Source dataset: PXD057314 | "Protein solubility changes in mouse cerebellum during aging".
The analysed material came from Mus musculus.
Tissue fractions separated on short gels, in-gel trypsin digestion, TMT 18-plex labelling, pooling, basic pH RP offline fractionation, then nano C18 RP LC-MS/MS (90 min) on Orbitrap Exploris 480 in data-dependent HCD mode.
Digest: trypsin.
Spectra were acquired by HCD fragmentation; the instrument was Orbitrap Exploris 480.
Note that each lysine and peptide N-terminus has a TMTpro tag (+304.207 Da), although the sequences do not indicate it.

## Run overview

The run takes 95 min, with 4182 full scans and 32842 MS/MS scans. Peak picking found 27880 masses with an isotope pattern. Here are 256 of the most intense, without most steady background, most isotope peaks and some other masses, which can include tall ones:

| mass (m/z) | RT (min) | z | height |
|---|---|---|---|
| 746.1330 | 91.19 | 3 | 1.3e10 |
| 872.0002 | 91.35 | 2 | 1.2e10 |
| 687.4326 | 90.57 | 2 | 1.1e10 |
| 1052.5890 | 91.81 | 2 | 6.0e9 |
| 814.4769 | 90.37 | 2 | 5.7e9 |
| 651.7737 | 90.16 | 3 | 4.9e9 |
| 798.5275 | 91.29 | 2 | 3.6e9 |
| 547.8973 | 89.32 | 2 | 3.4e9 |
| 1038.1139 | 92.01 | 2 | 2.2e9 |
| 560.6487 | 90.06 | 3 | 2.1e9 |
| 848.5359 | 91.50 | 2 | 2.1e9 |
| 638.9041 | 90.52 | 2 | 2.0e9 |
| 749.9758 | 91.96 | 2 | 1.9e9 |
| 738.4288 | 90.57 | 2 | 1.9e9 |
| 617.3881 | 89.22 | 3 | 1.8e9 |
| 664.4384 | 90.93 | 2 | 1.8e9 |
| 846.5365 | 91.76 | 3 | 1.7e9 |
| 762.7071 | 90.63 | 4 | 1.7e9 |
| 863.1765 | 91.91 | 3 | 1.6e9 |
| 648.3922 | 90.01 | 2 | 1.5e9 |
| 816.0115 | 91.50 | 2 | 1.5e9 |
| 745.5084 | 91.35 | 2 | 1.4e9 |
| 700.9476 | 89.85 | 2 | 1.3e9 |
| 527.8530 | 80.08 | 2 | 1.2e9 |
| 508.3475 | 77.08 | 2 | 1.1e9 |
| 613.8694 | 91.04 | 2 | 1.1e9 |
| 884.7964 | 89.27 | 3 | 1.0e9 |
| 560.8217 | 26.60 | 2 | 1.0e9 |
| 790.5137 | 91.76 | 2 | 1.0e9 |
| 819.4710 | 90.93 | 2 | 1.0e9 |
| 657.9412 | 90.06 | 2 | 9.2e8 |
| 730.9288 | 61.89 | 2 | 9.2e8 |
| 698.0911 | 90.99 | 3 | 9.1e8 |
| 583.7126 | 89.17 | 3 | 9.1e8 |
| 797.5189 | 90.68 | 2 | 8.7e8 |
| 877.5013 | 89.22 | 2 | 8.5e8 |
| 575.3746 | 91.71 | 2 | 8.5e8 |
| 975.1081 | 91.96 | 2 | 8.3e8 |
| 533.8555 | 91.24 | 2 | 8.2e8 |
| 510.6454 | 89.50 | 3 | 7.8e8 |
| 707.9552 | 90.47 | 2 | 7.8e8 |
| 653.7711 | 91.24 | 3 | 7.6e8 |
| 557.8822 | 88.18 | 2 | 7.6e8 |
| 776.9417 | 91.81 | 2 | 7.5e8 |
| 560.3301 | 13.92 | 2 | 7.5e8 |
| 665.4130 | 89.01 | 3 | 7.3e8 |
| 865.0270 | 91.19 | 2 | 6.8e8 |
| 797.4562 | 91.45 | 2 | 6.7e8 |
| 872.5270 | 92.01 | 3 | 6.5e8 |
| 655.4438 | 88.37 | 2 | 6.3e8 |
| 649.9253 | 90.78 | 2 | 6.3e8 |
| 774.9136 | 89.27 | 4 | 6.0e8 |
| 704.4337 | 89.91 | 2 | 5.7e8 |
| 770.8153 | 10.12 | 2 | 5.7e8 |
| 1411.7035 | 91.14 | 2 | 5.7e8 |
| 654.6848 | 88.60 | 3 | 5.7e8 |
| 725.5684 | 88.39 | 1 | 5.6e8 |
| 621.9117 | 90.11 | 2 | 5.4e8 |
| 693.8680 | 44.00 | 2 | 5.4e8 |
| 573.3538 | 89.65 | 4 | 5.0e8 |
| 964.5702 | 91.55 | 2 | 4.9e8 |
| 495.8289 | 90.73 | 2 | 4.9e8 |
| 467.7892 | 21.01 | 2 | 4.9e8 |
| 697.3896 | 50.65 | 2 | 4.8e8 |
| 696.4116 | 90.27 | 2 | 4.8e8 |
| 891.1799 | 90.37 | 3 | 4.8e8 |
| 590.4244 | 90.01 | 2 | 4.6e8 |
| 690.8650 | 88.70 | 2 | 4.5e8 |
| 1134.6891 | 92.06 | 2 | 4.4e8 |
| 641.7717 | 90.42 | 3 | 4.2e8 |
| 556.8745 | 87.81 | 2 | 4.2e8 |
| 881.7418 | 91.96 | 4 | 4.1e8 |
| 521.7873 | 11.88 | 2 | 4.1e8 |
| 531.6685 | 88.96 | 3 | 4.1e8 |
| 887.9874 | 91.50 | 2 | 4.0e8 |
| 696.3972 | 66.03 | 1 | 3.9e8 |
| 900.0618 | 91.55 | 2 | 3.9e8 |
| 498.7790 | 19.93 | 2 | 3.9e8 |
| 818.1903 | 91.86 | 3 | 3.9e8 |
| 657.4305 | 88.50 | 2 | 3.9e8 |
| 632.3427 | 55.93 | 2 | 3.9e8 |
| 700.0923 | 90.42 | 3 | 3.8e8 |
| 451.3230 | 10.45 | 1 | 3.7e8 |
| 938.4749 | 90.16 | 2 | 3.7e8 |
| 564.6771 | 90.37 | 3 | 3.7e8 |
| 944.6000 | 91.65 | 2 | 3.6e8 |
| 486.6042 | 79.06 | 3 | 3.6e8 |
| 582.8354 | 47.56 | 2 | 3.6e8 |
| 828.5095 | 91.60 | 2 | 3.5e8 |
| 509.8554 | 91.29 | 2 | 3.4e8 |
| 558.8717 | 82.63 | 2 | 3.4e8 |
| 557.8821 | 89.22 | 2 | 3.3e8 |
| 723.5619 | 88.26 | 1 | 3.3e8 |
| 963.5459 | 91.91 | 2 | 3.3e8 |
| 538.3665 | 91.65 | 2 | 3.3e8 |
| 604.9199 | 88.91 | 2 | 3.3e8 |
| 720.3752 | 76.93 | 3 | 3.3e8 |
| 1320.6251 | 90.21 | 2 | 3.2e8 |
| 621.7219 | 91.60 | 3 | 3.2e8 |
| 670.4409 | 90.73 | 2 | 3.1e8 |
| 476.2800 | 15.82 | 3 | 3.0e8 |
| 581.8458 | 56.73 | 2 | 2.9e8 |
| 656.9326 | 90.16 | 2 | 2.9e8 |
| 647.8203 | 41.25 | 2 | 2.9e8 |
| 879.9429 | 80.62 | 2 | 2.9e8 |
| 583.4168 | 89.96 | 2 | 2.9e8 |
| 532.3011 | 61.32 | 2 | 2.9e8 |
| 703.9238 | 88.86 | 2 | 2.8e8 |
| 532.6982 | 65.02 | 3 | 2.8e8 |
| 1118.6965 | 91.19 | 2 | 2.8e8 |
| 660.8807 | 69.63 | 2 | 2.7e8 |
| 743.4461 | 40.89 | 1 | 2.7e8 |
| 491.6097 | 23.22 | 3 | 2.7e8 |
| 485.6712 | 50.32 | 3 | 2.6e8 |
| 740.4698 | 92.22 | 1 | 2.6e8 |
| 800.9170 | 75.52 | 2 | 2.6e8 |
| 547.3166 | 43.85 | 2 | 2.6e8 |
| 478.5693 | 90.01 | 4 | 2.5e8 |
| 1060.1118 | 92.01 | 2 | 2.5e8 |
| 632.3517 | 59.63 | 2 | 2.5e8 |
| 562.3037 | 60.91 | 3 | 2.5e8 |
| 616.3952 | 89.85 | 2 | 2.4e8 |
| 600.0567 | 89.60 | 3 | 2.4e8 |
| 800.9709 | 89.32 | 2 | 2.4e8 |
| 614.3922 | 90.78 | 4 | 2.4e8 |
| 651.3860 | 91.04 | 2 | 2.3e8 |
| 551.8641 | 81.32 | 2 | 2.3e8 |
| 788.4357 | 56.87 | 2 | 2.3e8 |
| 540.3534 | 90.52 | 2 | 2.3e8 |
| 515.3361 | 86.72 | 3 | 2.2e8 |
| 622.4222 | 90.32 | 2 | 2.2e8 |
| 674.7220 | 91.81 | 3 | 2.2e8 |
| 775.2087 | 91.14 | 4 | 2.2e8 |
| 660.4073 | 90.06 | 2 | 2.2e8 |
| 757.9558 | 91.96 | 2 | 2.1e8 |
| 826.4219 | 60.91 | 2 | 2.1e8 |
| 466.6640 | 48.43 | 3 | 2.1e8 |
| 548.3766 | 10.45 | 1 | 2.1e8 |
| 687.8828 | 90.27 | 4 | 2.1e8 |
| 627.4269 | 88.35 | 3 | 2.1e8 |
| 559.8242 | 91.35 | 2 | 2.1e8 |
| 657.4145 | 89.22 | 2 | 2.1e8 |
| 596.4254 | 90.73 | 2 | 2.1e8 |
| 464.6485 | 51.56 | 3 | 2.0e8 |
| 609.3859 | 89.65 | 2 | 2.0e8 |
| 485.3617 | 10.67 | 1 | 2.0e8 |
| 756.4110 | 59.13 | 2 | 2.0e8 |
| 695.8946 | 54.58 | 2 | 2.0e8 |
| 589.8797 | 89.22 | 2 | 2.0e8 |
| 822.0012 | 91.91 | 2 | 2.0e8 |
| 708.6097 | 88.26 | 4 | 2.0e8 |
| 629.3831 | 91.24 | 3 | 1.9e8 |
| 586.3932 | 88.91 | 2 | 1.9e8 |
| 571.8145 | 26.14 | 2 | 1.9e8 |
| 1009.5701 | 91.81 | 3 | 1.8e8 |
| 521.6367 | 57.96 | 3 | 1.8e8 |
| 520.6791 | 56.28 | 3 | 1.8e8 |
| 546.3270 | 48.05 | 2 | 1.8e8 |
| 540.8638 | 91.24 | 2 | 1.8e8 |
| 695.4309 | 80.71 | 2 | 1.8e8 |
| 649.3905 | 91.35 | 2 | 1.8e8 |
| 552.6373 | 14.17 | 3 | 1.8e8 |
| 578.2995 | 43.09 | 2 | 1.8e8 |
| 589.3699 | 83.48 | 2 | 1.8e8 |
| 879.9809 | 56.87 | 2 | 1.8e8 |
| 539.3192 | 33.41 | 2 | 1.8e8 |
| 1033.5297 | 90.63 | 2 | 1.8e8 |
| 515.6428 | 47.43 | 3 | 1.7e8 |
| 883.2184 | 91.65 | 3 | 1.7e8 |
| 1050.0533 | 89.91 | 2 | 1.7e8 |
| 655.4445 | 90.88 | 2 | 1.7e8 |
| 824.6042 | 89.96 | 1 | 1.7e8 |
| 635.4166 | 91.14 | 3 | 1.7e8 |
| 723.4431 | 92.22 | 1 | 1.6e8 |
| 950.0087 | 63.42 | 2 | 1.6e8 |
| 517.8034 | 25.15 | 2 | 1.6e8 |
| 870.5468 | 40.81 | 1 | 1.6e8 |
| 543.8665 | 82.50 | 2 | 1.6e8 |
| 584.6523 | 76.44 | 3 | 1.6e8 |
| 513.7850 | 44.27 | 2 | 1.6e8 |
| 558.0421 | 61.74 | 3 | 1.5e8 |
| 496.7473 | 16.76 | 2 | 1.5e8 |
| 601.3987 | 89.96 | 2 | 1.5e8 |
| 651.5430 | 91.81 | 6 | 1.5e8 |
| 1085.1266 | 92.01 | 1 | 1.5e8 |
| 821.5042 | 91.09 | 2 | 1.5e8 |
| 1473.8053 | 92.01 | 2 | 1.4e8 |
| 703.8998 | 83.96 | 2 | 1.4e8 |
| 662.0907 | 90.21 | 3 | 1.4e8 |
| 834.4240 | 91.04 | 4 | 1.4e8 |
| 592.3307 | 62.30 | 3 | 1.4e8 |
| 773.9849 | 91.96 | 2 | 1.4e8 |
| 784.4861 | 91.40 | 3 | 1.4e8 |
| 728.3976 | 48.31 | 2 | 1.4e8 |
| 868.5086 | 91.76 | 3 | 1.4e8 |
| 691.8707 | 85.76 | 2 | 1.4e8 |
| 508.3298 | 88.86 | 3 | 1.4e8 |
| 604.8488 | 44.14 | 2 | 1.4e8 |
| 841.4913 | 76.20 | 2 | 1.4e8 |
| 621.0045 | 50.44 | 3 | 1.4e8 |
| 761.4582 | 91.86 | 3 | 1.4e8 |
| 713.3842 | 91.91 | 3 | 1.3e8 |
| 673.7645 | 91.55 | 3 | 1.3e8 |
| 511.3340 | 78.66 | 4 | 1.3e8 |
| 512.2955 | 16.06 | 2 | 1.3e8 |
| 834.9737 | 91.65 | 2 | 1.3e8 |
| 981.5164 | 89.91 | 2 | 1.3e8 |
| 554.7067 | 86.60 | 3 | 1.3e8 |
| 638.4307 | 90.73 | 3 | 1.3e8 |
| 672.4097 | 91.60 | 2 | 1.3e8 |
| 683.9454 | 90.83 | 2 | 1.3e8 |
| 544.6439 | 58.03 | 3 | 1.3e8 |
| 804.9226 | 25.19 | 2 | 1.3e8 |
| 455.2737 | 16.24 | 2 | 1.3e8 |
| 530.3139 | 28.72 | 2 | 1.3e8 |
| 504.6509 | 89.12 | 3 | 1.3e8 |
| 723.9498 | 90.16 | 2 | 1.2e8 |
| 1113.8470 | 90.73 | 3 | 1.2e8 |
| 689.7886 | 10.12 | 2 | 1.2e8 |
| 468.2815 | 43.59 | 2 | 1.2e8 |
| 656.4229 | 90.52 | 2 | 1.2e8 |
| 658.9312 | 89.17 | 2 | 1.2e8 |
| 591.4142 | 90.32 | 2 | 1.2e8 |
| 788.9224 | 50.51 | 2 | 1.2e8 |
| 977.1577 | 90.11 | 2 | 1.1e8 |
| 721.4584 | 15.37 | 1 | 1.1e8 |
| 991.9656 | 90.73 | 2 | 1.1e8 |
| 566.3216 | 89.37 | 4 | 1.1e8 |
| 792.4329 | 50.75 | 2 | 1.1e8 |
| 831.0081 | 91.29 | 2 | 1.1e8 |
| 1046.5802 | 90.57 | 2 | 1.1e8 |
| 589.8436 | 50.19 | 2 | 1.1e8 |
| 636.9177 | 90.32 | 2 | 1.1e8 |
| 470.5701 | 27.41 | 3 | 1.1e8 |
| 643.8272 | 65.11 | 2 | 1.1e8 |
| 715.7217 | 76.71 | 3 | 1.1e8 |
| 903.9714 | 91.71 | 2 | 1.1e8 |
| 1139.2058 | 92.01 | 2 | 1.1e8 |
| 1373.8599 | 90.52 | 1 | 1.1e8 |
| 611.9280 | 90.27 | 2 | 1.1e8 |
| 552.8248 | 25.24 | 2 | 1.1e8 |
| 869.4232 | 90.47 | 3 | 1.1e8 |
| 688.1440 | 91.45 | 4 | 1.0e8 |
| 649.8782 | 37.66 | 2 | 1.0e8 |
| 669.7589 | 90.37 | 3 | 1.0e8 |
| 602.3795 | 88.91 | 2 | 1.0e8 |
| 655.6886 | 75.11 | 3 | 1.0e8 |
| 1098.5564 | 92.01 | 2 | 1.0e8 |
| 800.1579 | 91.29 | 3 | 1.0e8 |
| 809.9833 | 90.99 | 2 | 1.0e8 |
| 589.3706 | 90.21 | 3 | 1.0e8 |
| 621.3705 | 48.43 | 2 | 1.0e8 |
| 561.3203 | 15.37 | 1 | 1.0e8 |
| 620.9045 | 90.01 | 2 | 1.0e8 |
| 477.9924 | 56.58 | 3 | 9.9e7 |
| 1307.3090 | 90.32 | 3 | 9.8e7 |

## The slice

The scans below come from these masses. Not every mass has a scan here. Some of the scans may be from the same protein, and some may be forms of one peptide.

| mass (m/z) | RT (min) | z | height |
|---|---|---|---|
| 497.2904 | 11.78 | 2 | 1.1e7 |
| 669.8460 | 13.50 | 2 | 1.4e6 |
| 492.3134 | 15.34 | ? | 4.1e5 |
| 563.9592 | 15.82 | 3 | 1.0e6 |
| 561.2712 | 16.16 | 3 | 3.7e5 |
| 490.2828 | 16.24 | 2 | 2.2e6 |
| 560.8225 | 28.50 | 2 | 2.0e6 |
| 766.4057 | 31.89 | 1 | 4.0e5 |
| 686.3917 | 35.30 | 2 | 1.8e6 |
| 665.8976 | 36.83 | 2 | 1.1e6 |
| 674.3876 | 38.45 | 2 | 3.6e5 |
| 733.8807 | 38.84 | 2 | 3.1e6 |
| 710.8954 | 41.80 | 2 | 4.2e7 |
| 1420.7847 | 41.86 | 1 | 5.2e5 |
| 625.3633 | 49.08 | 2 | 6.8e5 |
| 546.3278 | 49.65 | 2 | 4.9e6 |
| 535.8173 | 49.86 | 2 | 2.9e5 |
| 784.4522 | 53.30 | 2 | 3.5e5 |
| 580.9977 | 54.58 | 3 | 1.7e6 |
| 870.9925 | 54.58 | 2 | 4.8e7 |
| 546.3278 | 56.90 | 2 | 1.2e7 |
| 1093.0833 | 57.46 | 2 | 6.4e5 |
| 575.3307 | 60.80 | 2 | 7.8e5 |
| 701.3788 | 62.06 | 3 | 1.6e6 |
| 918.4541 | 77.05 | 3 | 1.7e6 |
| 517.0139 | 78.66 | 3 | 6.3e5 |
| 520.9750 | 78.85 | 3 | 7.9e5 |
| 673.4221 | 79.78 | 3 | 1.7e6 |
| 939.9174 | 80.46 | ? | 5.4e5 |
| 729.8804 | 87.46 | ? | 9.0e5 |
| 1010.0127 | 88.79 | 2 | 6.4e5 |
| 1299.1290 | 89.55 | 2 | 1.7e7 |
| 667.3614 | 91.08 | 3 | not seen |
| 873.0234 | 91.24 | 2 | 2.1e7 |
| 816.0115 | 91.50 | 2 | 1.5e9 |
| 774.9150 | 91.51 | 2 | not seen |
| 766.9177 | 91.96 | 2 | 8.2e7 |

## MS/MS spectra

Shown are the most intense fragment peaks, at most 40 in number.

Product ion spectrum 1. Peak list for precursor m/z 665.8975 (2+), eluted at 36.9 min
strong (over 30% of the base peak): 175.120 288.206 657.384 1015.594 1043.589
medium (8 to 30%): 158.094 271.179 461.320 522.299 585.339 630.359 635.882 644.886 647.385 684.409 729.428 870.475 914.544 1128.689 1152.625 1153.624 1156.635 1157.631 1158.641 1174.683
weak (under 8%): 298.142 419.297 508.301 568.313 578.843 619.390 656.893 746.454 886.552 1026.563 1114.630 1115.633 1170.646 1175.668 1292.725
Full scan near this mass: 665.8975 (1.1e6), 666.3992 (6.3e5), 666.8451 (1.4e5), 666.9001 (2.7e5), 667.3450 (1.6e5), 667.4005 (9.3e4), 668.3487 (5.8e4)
Best match: RGEVPAELR
Chance of being right: 99%
Alternatives: -
Ions assigned:
158.094 y1-NH3
175.120 y1
271.179 y2-NH3
288.206 y2
298.142 int PAE
461.320 b1
522.299 b7++
568.313 y5-NH3
578.843 b8++
585.339 y5
619.390 a3
630.359 b3-NH3
647.385 b3
656.893 p-H2O++
657.384 p-NH3++
684.409 y6
729.428 b4-NH3
746.454 b4
870.475 y8
886.552 a6
914.544 b6
1015.594 a7
1026.563 b7-NH3
1043.589 b7

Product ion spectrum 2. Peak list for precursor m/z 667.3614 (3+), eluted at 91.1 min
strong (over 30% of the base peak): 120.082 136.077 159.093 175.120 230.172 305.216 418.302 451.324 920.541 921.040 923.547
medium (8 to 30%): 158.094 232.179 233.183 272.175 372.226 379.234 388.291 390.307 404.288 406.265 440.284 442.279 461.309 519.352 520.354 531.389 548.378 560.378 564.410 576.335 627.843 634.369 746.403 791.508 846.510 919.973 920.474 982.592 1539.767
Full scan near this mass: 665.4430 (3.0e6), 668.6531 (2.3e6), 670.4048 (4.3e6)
Best match: RPMSAYMLWLNASR
Chance of being right: 60%
Alternatives: another sequence or form - 40%
Ions assigned:
136.077 imm Y
158.094 y1-NH3
159.093 imm W
175.120 y1
305.216 intact tag
627.843 b8++
746.403 y6
1539.767 y13

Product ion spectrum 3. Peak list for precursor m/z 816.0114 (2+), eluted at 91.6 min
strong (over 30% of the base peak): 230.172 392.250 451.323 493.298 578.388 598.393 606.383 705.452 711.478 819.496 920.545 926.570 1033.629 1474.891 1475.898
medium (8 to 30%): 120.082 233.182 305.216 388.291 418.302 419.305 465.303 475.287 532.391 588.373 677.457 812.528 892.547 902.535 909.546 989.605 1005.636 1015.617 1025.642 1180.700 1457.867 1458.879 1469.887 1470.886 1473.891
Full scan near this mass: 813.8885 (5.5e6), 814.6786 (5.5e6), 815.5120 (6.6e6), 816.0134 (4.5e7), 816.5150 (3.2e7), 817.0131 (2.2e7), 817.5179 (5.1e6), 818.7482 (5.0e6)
Best match: STLVNTLFK
Chance of being right: 99%
Alternatives: -
Ions assigned:
120.082 imm F
305.216 intact tag
392.250 b1
451.323 y1
465.303 a2
475.287 b2-H2O
493.298 b2
578.388 a3
588.373 b3-H2O
598.393 y2
606.383 b3
677.457 a4
705.452 b4
711.478 y3
812.528 y4
819.496 b5
892.547 a6
902.535 b6-H2O
909.546 y5-NH3
920.545 b6
926.570 y5
1005.636 a7
1015.617 b7-H2O
1025.642 y6
1033.629 b7
1180.700 b8

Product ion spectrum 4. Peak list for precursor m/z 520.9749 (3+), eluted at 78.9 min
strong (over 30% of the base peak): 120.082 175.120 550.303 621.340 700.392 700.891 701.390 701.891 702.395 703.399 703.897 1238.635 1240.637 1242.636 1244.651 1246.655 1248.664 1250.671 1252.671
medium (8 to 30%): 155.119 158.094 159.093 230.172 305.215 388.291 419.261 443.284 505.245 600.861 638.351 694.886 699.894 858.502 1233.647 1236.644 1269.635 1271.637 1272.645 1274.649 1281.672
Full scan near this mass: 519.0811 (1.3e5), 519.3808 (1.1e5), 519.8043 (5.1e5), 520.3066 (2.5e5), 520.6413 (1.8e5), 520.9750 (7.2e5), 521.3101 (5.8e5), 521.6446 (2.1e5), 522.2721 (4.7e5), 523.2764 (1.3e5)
Best match: NMAFKWR
Chance of being right: 99%
Alternatives: -
Ions assigned:
120.082 imm F
158.094 y1-NH3
159.093 imm W
175.120 y1
305.215 intact tag
419.261 b1
550.303 b2
600.861 b5++
621.340 b3

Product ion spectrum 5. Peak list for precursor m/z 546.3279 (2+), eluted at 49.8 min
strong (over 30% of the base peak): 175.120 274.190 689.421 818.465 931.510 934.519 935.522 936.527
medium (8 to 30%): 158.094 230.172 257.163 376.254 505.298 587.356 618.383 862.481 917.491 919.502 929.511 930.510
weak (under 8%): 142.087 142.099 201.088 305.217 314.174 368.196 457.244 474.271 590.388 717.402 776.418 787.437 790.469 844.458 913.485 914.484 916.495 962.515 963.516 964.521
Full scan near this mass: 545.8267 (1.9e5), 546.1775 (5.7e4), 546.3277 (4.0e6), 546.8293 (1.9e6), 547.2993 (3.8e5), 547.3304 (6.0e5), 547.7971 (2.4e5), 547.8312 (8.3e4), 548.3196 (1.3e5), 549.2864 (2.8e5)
Best match: AELAEVR
Chance of being right: 99%
Alternatives: -
Ions assigned:
158.094 y1-NH3
175.120 y1
201.088 int AE
257.163 y2-NH3
274.190 y2
305.217 intact tag
314.174 int ELA
376.254 b1
457.244 y4-NH3
474.271 y4
505.298 b2
587.356 y5
590.388 a3
618.383 b3
689.421 b4
790.469 a5
818.465 b5

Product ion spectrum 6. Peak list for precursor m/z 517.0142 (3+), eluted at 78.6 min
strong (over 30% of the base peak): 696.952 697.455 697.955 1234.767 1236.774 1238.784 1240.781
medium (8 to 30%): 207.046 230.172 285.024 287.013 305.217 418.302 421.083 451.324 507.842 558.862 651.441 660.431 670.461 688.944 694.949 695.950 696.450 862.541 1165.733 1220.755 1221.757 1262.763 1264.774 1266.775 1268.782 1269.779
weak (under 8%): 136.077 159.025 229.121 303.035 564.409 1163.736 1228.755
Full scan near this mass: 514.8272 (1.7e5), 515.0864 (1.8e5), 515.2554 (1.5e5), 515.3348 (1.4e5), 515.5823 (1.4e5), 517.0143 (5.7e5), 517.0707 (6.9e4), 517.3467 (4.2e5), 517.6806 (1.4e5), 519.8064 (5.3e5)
Best match: LLRPNSLK
Chance of being right: 90%
Alternatives: -
Ions assigned:
305.217 intact tag
418.302 b1
451.324 y1
564.409 y2
651.441 y3
670.461 b3-NH3
862.541 y5

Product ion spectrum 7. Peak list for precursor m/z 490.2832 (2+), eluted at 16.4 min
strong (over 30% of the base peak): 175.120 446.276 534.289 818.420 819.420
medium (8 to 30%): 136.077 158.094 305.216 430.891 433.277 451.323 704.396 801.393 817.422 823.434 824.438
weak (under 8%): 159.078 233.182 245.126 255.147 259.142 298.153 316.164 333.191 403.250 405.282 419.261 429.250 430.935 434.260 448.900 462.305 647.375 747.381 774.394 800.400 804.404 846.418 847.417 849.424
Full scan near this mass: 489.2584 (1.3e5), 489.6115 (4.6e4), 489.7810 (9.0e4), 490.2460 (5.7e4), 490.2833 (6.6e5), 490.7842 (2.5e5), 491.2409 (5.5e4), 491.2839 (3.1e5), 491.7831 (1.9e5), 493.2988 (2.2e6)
Best match: GGDLGTR
Chance of being right: 99%
Alternatives: -
Ions assigned:
158.094 y1-NH3
175.120 y1
259.142 y2-NH3
305.216 intact tag
316.164 y3-NH3
333.191 y3
419.261 b2
429.250 y4-NH3
446.276 y4
534.289 b3
647.375 b4
704.396 b5

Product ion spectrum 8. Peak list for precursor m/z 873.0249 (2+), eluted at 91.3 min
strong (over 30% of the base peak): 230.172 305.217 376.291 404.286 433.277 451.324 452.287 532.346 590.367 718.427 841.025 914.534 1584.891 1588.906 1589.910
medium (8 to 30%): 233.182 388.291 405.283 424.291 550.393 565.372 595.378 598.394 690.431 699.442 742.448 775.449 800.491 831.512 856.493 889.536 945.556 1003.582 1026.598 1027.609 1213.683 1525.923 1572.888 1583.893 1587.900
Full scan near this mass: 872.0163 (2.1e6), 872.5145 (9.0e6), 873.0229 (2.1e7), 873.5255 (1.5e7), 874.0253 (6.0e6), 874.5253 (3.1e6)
Best match: VWQINTTFK
Chance of being right: 99%
Alternatives: -
Ions assigned:
305.217 intact tag
376.291 a1
404.286 b1
451.324 y1
590.367 b2
598.394 y2
690.431 a3
699.442 y3
718.427 b3
800.491 y4
831.512 b4
914.534 y5
945.556 b5

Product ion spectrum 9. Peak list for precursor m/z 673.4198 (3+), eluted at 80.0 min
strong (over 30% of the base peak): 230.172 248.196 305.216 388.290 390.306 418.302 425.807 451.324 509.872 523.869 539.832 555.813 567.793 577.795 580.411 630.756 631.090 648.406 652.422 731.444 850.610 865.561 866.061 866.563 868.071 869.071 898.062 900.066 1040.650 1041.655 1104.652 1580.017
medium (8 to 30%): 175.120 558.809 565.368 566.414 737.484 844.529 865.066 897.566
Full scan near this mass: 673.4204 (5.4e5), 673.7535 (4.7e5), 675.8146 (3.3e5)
Best match: IKPVLM(+15.99)M(+15.99)NK
Chance of being right: 99%
Alternatives: -
Ions assigned:
305.216 intact tag
390.306 a1
418.302 b1
425.807 b2++
451.324 y1
523.869 b4++
565.368 y2
580.411 b5++
648.406 y3-CH4SO
850.610 b2
1104.652 y7-CH4SO

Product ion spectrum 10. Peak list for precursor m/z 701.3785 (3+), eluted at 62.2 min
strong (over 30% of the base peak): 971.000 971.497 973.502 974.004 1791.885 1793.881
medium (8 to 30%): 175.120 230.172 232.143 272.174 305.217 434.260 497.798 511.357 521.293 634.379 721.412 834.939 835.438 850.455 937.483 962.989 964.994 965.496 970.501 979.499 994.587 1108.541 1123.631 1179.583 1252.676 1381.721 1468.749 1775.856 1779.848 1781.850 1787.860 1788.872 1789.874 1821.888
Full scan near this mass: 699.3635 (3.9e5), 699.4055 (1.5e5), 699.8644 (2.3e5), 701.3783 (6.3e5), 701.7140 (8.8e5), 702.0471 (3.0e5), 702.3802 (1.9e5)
Best match: ESLSEEEAQKMGR
Chance of being right: 99%
Alternatives: -
Ions assigned:
175.120 y1
232.143 y2
305.217 intact tag
434.260 b1
497.798 y6++
521.293 b2
634.379 b3
721.412 b4
834.939 y12++
835.438 y12++ 13C
850.455 b5
979.499 b6
994.587 y6
1108.541 b7
1123.631 y7
1179.583 b8
1252.676 y8
1381.721 y9
1468.749 y10

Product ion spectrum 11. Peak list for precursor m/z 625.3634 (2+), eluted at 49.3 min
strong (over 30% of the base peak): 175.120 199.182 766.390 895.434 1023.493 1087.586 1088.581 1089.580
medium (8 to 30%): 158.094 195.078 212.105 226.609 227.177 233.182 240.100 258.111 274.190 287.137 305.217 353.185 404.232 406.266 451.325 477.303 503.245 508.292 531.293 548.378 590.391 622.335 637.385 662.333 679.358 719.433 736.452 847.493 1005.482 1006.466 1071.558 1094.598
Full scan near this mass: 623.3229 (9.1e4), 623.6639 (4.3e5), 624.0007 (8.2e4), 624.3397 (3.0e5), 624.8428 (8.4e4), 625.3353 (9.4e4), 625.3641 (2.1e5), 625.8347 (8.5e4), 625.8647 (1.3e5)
Best match: TALEQVER
Chance of being right: 99%
Alternatives: -
Ions assigned:
158.094 y1-NH3
175.120 y1
287.137 y2-NH3
305.217 intact tag
406.266 b1
477.303 b2
531.293 y4
590.391 b3
719.433 b4
847.493 b5

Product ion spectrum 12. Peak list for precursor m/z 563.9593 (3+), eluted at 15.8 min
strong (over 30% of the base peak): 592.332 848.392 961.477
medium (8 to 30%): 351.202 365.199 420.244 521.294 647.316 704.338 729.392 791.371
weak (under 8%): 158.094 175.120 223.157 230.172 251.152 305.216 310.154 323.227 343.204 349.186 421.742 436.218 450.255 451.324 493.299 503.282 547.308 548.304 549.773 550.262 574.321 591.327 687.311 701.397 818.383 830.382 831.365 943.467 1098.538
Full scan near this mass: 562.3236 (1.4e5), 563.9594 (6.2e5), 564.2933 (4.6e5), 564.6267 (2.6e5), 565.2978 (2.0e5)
Best match: DTAHLGSGPNSSSR
Chance of being right: 99%
Alternatives: -
Ions assigned:
158.094 y1-NH3
175.120 y1
223.157 int HL-CO
251.152 int HL
305.216 intact tag
310.154 int TAH
349.186 y3
365.199 b4++
420.244 b1
421.742 b5++
436.218 y4
450.255 b6++
493.299 a2
503.282 b2-H2O
521.294 b2
549.773 y11++
550.262 y5
574.321 b3-H2O
592.332 b3
647.316 y6
687.311 y7-NH3
701.397 a4
704.338 y7
729.392 b4
791.371 y8
830.382 y9-H2O
831.365 y9-NH3
848.392 y9
943.467 y10-H2O
961.477 y10
1098.538 y11

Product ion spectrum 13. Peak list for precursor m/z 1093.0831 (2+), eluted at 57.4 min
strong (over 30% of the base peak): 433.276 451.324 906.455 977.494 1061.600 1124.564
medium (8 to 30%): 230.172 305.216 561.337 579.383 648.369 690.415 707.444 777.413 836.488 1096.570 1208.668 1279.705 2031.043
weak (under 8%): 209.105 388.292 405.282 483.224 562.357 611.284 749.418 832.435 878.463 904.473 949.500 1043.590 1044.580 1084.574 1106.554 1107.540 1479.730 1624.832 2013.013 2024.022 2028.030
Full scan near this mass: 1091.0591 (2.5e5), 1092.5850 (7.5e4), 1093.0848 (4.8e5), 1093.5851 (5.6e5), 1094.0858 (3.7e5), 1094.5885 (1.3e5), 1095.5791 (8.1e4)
Best match: QQSEEAFPQEQQK
Chance of being right: 99%
Alternatives: -
Ions assigned:
305.216 intact tag
405.282 a1
433.276 b1
451.324 y1
483.224 int PQEQ
561.337 b2
562.357 y2-NH3
579.383 y2
611.284 int PQEQQ
648.369 b3
690.415 y3-NH3
707.444 y3
749.418 a4
777.413 b4
836.488 y4
878.463 a5
906.455 b5
949.500 a6
977.494 b6
1043.590 y6-H2O
1044.580 y6-NH3
1061.600 y6
1084.574 p-NH3++
1096.570 a7
1106.554 b7-H2O
1107.540 b7-NH3
1124.564 b7
1208.668 y7
1279.705 y8
1624.832 y11

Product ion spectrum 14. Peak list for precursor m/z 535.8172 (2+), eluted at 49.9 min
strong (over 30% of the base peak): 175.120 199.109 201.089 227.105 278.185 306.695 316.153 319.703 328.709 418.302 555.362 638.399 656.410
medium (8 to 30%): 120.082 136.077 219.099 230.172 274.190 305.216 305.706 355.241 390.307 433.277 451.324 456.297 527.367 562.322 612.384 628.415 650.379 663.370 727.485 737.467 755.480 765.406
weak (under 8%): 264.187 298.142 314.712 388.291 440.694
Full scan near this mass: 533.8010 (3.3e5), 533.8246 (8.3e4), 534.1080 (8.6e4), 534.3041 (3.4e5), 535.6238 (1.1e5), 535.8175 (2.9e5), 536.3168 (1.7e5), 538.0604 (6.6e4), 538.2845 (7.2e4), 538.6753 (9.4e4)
Best match: LHTVPEA
Chance of being right: 99%
Alternatives: -
Ions assigned:
201.089 y2-H2O
219.099 y2
298.142 y3-H2O
305.216 intact tag
316.153 y3
390.307 a1
418.302 b1
527.367 a2
555.362 b2
628.415 a3
638.399 b3-H2O
656.410 b3
727.485 a4
737.467 b4-H2O
755.480 b4

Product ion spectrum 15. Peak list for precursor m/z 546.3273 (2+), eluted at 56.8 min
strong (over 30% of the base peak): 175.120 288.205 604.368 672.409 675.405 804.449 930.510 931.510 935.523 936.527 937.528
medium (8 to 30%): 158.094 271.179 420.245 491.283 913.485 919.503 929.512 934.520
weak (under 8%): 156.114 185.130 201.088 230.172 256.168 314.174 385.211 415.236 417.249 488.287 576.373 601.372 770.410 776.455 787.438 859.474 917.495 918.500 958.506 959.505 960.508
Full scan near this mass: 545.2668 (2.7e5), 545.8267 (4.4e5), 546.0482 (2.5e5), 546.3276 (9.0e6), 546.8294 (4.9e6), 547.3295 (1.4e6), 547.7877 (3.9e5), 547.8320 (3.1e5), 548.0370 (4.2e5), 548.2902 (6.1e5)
Best match: DAIAEIR
Chance of being right: 99%
Alternatives: -
Ions assigned:
158.094 y1-NH3
175.120 y1
185.130 int AI
201.088 int AE
256.168 int AIA
271.179 y2-NH3
288.205 y2
314.174 int IAE
385.211 int AIAE
417.249 y3
420.245 b1
488.287 y4
491.283 b2
576.373 a3
601.372 y5
604.368 b3
672.409 y6
675.405 b4
776.455 a5
804.449 b5

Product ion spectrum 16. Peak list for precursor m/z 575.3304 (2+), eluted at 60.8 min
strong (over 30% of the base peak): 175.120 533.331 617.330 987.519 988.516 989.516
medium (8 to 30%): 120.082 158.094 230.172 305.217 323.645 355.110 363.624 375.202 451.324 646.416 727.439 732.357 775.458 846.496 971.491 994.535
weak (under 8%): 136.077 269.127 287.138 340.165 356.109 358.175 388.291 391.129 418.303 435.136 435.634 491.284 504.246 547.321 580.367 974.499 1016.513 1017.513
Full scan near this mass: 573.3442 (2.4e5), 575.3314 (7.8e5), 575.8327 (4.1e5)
Best match: IDLEAER
Chance of being right: 75%
Alternatives: LDIEAER - 20%
Leucine and isoleucine cannot be told apart here.
Ions assigned (first sequence):
158.094 y1-NH3
175.120 y1
287.138 y2-NH3
305.217 intact tag
358.175 y3-NH3
375.202 y3
418.303 b1
504.246 y4
533.331 b2
617.330 y5
646.416 b3
732.357 y6
775.458 b4
846.496 b5

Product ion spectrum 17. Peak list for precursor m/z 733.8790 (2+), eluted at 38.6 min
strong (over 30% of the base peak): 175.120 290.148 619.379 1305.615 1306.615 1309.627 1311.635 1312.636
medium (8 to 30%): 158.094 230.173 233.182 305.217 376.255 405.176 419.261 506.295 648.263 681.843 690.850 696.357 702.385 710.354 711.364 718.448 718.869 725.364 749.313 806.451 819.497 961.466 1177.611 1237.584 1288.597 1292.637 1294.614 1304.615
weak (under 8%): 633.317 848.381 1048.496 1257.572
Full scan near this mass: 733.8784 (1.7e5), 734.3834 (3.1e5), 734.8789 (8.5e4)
Best match: NSLVTGGEDDR
Chance of being right: 99%
Alternatives: -
Ions assigned:
158.094 y1-NH3
175.120 y1
290.148 y2
305.217 intact tag
405.176 y3
419.261 b1
506.295 b2
619.379 b3
648.263 y6
718.448 b4
725.364 p-NH3++
749.313 y7
819.497 b5
848.381 y8
961.466 y9
1048.496 y10
1177.611 b9
1292.637 b10

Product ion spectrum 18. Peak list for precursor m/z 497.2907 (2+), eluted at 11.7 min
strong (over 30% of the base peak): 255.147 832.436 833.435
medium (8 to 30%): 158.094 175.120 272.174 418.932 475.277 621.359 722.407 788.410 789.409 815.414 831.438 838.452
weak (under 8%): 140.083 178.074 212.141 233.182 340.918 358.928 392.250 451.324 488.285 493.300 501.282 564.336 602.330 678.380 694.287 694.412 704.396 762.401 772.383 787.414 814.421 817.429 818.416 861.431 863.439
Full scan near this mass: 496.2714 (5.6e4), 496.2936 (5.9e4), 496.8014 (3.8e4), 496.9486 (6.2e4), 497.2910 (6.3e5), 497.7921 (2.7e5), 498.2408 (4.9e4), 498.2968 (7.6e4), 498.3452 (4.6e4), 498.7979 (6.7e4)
Best match: STAGTPR
Chance of being right: 99%
Alternatives: -
Ions assigned:
158.094 y1-NH3
175.120 y1
255.147 y2-NH3
272.174 y2
392.250 b1
488.285 p-H2O++
493.300 b2
501.282 y5
564.336 b3
602.330 y6
621.359 b4
694.412 a5
704.396 b5-H2O
722.407 b5

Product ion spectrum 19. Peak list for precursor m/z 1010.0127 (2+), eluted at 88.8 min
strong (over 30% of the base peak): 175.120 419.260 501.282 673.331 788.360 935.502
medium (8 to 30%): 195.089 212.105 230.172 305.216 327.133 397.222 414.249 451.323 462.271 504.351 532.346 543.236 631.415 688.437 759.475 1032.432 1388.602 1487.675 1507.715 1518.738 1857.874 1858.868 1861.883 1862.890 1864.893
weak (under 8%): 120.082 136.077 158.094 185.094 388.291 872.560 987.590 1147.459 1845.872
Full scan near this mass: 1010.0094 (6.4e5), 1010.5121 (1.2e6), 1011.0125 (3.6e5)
Best match: NLVGALDEDDGDSPAAR
Chance of being right: 99%
Alternatives: -
Ions assigned:
158.094 y1-NH3
175.120 y1
185.094 int SP
305.216 intact tag
397.222 y4-NH3
414.249 y4
419.260 b1
501.282 y5
504.351 a2
532.346 b2
631.415 b3
673.331 y7
688.437 b4
759.475 b5
788.360 y8
872.560 b6
987.590 b7
1032.432 y10
1147.459 y11
1388.602 y14
1487.675 y15
1518.738 b12

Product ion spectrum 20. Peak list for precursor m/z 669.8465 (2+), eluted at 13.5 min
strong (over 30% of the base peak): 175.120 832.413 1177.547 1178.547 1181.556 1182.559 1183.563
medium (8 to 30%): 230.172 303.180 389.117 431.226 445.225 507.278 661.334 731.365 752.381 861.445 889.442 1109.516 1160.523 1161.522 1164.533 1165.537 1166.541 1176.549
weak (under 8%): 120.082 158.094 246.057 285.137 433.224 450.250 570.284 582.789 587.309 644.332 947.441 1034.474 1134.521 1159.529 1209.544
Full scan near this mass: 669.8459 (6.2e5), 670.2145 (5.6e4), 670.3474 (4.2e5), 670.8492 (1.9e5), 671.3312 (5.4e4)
Best match: SDTSGHFQR
Chance of being right: 99%
Alternatives: -
Ions assigned:
120.082 imm F
158.094 y1-NH3
175.120 y1
303.180 y2
433.224 y3-NH3
445.225 b6++
450.250 y3
507.278 b2
570.284 y4-NH3
582.789 b8++
587.309 y4
644.332 y5
661.334 p-NH3++
731.365 y6
752.381 b5
832.413 y7
861.445 a6
889.442 b6
947.441 y8

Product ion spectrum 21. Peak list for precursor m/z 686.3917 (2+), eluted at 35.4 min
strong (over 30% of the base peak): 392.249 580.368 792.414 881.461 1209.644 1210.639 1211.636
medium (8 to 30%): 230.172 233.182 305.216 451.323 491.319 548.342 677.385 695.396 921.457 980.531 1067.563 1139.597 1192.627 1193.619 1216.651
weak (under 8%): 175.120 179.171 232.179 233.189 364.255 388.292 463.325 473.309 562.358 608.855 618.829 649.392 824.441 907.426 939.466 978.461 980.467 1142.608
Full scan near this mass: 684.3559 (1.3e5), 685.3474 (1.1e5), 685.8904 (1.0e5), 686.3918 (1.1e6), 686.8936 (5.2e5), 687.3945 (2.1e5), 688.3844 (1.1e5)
Best match: SVGEDEK
Chance of being right: 99%
Alternatives: -
Ions assigned:
305.216 intact tag
364.255 a1
392.249 b1
451.323 y1
463.325 a2
473.309 b2-H2O
491.319 b2
548.342 b3
562.358 y2-H2O
580.368 y2
649.392 a4
677.385 b4
695.396 y3
792.414 b5
824.441 y4
881.461 y5
921.457 b6
980.531 y6

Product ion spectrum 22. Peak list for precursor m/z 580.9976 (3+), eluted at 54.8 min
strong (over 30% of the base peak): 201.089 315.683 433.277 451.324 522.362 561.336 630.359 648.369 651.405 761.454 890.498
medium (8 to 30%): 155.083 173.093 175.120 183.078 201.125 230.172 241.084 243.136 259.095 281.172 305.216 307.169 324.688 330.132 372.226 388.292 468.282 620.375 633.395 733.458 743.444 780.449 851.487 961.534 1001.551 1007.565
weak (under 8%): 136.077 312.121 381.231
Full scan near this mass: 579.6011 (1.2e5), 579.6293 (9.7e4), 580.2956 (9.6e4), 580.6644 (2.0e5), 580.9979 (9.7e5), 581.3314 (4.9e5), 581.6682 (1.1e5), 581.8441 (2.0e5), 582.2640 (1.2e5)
Best match: QQSLEAEEAK
Chance of being right: 99%
Alternatives: -
Ions assigned:
173.093 int EA-CO
183.078 int EA-H2O
201.089 int EA
201.125 int SL
241.084 int EE-H2O
243.136 int LE
259.095 int EE
305.216 intact tag
312.121 int EAE-H2O
330.132 int EAE
433.277 b1
451.324 y1
522.362 y2
561.336 b2
620.375 a3
630.359 b3-H2O
633.395 y3-H2O
648.369 b3
651.405 y3
733.458 a4
743.444 b4-H2O
761.454 b4
780.449 y4
851.487 y5
890.498 b5
961.534 b6

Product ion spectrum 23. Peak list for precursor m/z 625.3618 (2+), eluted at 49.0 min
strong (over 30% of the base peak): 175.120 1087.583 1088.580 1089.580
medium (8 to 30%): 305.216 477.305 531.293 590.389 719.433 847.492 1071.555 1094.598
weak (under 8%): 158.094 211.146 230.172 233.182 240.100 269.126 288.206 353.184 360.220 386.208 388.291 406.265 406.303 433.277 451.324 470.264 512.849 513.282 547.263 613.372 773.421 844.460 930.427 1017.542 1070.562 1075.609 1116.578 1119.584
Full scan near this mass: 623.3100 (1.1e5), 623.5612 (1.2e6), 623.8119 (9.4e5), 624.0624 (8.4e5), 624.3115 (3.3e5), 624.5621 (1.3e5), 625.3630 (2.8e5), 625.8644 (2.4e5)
Same precursor as scan 11 and at about the same time. Recurring here: that scan's b1, b2, b3, b4, b5, y1 and y4.
Best match: TALEQVER
Chance of being right: 99%
Alternatives: -
Ions assigned:
158.094 y1-NH3
175.120 y1
305.216 intact tag
386.208 y3-NH3
406.265 b1
470.264 int LEQV
477.305 b2
513.282 y4-H2O
531.293 y4
590.389 b3
719.433 b4
773.421 y6
844.460 y7
847.492 b5
1075.609 b7

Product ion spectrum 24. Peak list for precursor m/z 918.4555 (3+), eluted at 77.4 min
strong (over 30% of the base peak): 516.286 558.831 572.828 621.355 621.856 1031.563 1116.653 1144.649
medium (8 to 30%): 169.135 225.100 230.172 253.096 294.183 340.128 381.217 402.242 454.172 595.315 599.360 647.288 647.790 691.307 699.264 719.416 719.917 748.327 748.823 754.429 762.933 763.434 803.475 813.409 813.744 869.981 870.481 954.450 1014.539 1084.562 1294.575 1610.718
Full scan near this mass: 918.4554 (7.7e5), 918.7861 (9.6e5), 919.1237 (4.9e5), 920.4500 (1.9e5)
Best match: RLNDNGGLPPVSVDTEESHDSNP
Chance of being right: 90%
Alternatives: -
Ions assigned:
225.100 int SH
253.096 int HD
294.183 int PPV
340.128 int SHD
381.217 int PPVS
402.242 b4++
454.172 int HDSN
516.286 b7++
572.828 b8++
595.315 int PPVSVD
621.355 b9++
621.856 b9++ 13C
719.416 b11++
719.917 b11++ 13C
762.933 b12++
763.434 b12++ 13C
803.475 b4
869.981 b14++
870.481 b14++ 13C
1014.539 b7-NH3
1031.563 b7
1084.562 b18-NH3++
1116.653 a8
1144.649 b8

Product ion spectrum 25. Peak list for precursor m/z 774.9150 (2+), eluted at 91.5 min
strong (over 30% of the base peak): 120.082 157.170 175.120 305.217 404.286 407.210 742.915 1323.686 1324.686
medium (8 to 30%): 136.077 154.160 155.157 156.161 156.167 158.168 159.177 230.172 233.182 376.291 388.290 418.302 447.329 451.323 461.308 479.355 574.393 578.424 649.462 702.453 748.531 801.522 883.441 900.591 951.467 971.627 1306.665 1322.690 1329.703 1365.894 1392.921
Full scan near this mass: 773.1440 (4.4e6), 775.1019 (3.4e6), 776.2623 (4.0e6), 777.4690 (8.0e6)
Best match: M(+15.99)ITTLFDTMR
Chance of being right: 90%
Alternatives: -
Ions assigned:
120.082 imm F
175.120 y1
305.217 intact tag
407.210 y3
883.441 y7

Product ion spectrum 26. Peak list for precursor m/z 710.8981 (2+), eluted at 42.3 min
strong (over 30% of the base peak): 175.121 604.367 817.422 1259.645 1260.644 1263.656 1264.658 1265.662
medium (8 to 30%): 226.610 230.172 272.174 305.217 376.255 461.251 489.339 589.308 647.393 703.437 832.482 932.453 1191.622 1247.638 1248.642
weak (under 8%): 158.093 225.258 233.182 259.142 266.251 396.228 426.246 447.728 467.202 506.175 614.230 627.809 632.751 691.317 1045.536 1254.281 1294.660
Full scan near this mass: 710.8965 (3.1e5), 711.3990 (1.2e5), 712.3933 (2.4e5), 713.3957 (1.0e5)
Best match: AIDVEQGQTR
Chance of being right: 99%
Alternatives: -
Ions assigned:
158.093 y1-NH3
175.121 y1
259.142 y2-NH3
305.217 intact tag
376.255 b1
461.251 y4
489.339 b2
589.308 y5
604.367 b3
703.437 b4
817.422 y7
832.482 b5
932.453 y8
1045.536 y9

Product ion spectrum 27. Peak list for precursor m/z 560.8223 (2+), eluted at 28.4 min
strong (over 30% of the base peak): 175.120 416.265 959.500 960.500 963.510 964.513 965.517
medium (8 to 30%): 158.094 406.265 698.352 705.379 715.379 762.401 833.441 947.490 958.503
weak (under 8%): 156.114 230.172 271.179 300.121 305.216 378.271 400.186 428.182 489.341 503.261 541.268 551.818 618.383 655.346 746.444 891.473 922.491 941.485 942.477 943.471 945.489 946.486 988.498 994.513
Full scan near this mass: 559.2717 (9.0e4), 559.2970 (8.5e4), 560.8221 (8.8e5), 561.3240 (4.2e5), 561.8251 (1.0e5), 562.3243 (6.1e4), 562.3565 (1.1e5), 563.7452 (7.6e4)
Best match: TPSDGALR
Chance of being right: 99%
Alternatives: -
Ions assigned:
158.094 y1-NH3
175.120 y1
271.179 y2-NH3
300.121 int PSD
305.216 intact tag
378.271 a1
406.265 b1
416.265 y4
428.182 int PSDGA
541.268 int PSDGAL
551.818 p-H2O++
698.352 y7-NH3
705.379 b4
715.379 y7
762.401 b5
833.441 b6

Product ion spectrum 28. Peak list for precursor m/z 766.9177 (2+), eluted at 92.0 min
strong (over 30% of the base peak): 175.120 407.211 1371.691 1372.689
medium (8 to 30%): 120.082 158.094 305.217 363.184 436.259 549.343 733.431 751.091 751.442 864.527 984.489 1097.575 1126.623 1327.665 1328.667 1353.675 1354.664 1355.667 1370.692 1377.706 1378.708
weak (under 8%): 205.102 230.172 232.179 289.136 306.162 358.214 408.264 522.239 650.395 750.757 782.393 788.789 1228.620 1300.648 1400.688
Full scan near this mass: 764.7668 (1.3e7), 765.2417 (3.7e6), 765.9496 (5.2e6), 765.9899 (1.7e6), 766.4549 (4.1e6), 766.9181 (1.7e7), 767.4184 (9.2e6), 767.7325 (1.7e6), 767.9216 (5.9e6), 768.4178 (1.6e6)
Best match: MITTLFDTMR
Chance of being right: 99%
Alternatives: -
Ions assigned:
120.082 imm F
158.094 y1-NH3
175.120 y1
289.136 y2-NH3
305.217 intact tag
306.162 y2
407.211 y3
408.264 a1
436.259 b1
522.239 y4
549.343 b2
650.395 b3
733.431 b4-H2O
751.442 b4
782.393 y6
864.527 b5
984.489 y8
1097.575 y9
1126.623 b7

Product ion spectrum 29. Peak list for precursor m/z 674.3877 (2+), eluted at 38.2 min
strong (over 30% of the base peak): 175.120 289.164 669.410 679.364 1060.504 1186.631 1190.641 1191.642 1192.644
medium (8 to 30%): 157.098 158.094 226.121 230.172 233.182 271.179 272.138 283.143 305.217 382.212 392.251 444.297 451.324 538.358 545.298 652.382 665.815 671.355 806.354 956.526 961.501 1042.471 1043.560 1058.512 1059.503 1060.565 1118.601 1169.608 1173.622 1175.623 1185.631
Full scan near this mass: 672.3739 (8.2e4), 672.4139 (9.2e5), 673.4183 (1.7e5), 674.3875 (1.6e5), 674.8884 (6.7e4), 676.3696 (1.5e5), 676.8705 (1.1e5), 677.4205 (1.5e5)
Best match: STGEPQGVIR
Chance of being right: 99%
Alternatives: -
Ions assigned:
158.094 y1-NH3
175.120 y1
271.179 y2-NH3
283.143 int PQG
305.217 intact tag
382.212 int PQGV
392.251 b1
444.297 y4
652.382 y6-NH3
669.410 y6
679.364 b4
956.526 y9
961.501 b7
1060.565 b8

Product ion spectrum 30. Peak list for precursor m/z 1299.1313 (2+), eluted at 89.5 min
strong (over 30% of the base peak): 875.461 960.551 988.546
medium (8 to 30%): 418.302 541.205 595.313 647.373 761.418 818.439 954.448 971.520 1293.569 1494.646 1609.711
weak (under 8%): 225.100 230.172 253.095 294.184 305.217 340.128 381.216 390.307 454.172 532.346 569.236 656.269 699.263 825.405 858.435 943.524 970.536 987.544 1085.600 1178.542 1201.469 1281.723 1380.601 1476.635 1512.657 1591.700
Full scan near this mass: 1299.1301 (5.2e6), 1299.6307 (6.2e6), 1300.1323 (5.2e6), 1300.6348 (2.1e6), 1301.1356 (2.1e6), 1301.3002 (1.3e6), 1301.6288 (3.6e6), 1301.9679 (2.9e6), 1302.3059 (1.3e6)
Compared with scan 24, the neutral mass is about 156.10 Da lighter. Moved by the same mass: that scan's b4 to 647.373 (b3 here), b7 to 875.461 (b6 here), b8 to 988.546 (b7 here).
Best match: LNDNGGLPPVSVDTEESHDSNP
Chance of being right: 99%
Alternatives: -
Ions assigned:
225.100 int SH
253.095 int HD
294.184 int PPV
305.217 intact tag
340.128 int SHD
381.216 int PPVS
390.307 a1
418.302 b1
454.172 int HDSN
532.346 b2
569.236 y5
595.313 int PPVSVD
647.373 b3
656.269 y6
761.418 b4
818.439 b5
858.435 b6-NH3
875.461 b6
960.551 a7
970.536 b7-H2O
971.520 b7-NH3
988.546 b7
1085.600 b8
1281.723 b10
1494.646 y14-H2O
1512.657 y14
1591.700 y15-H2O
1609.711 y15

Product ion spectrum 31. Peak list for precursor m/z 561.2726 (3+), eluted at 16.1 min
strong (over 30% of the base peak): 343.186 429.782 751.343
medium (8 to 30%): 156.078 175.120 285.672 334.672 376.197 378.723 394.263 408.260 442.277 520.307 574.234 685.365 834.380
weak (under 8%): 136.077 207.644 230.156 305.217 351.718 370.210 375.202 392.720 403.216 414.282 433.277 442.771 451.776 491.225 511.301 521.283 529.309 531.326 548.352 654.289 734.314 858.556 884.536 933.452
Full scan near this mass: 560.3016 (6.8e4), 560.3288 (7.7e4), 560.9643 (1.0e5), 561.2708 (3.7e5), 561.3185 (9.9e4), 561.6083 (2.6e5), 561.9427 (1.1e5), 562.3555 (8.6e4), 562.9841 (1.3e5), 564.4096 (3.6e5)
Best match: HQDVM(+15.99)PYDSNR
Chance of being right: 99%
Alternatives: -
Ions assigned:
136.077 imm Y
175.120 y1
285.672 b2++
305.217 intact tag
334.672 b3-NH3++
343.186 b3++
376.197 y3
392.720 b4++
414.282 a1
442.277 b1
491.225 y4
654.289 y5
685.365 b3
734.314 y6-NH3
751.343 y6
834.380 y7-CH4SO
933.452 y8-CH4SO

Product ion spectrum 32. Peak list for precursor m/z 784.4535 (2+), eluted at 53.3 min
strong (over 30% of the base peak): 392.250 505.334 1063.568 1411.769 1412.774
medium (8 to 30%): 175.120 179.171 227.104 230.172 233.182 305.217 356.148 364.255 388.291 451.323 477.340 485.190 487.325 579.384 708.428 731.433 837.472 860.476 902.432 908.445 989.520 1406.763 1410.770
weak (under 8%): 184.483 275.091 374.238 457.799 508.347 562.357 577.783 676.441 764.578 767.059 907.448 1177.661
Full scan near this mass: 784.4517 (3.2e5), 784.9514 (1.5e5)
Best match: SIPEEEQK
Chance of being right: 99%
Alternatives: -
Ions assigned:
227.104 int PE
305.217 intact tag
356.148 int PEE
364.255 a1
392.250 b1
451.323 y1
477.340 a2
485.190 int PEEE
487.325 b2-H2O
505.334 b2
562.357 y2-NH3
579.384 y2
708.428 y3
731.433 b4
837.472 y4
860.476 b5
989.520 b6
1063.568 y6

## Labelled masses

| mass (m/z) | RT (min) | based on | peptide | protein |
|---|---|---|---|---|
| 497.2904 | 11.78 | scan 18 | STAGTPR | Grid2 |
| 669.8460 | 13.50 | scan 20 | SDTSGHFQR | Anxa11 |
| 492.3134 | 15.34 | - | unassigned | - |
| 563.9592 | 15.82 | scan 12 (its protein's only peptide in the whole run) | DTAHLGSGPNSSSR | Zc3h6 (rests on one peptide) |
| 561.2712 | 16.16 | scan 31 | HQDVM(+15.99)PYDSNR | Ptpn23 |
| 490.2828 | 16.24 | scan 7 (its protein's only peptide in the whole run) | GGDLGTR | Grin2d (rests on one peptide) |
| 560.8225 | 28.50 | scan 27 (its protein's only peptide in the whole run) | TPSDGALR | Map3k10 (rests on one peptide) |
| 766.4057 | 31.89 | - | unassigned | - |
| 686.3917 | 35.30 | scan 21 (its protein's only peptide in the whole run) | SVGEDEK | Shank3 (rests on one peptide) |
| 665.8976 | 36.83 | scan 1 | RGEVPAELR | Nsfl1c |
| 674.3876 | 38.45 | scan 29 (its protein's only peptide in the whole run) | STGEPQGVIR | Btk (rests on one peptide) |
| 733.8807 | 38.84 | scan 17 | NSLVTGGEDDR | Stag1 |
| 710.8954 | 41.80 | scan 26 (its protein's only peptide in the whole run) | AIDVEQGQTR | Fah (rests on one peptide) |
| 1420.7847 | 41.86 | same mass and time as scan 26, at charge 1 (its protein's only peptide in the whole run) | AIDVEQGQTR | Fah (rests on one peptide) |
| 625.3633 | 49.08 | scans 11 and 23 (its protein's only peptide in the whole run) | TALEQVER | Cep250 (rests on one peptide) |
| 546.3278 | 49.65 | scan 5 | AELAEVR | Ptpn23 |
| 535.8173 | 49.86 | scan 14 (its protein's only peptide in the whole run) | LHTVPEA | Unk (or a close relative) (rests on one peptide) |
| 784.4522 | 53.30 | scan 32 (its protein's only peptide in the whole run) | SIPEEEQK | Trim30a (rests on one peptide) |
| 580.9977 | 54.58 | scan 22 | QQSLEAEEAK | Dbn1 |
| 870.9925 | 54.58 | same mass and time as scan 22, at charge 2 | QQSLEAEEAK | Dbn1 |
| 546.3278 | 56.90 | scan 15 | DAIAEIR | Stag1 (or a close relative) |
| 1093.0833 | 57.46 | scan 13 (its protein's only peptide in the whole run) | QQSEEAFPQEQQK | Glce (rests on one peptide) |
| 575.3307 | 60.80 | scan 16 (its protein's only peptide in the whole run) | IDLEAER (I or L uncertain) | Rnf25 (or a close relative) (rests on one peptide) |
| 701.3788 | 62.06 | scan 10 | ESLSEEEAQKMGR | Srrt |
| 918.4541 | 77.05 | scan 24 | RLNDNGGLPPVSVDTEESHDSNP | Septin3 |
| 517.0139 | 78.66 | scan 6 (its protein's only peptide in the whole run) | LLRPNSLK | Madd (rests on one peptide) |
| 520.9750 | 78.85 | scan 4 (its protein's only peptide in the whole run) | NMAFKWR | Uqcrfs1 (rests on one peptide) |
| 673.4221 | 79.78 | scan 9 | IKPVLM(+15.99)M(+15.99)NK | Eef2 |
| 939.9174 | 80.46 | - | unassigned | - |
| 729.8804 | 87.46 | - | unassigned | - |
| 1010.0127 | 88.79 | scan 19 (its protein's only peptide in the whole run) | NLVGALDEDDGDSPAAR | Sowahc (rests on one peptide) |
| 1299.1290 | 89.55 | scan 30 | LNDNGGLPPVSVDTEESHDSNP | Septin3 |
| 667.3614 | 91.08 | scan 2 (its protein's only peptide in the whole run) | RPMSAYMLWLNASR (uncertain) | Ssrp1, if the peptide is right (rests on one peptide) |
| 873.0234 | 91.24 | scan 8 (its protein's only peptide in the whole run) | VWQINTTFK | Thumpd3 (rests on one peptide) |
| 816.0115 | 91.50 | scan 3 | STLVNTLFK | Septin3 |
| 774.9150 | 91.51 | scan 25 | M(+15.99)ITTLFDTMR | Grid2 |
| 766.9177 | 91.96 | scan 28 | MITTLFDTMR | Grid2 |

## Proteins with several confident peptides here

- Scans 3, 24 and 30: 3 peptides of Neuronal-specific septin-3 (Septin3, Q9Z1S5). These scans cover residues 75-83 and 328-350 of its 350 residues.
- Scans 5 and 31: 2 peptides of Tyrosine-protein phosphatase non-receptor type 23 (Ptpn23, Q6PB44). These scans cover residues 491-497 and 1279-1289 of its 1692 residues.
- Scans 15 and 17: 2 peptides of Cohesin subunit SA-1 (Stag1, Q9D3E6). These scans cover residues 302-308 and 1050-1060 of its 1258 residues. 1 of the peptides could also come from a close relative.
- Scans 18, 25 and 28: 2 peptides of Glutamate receptor ionotropic, delta-2 (Grid2, Q61625). These scans cover residues 122-128 and 207-216 of its 1007 residues.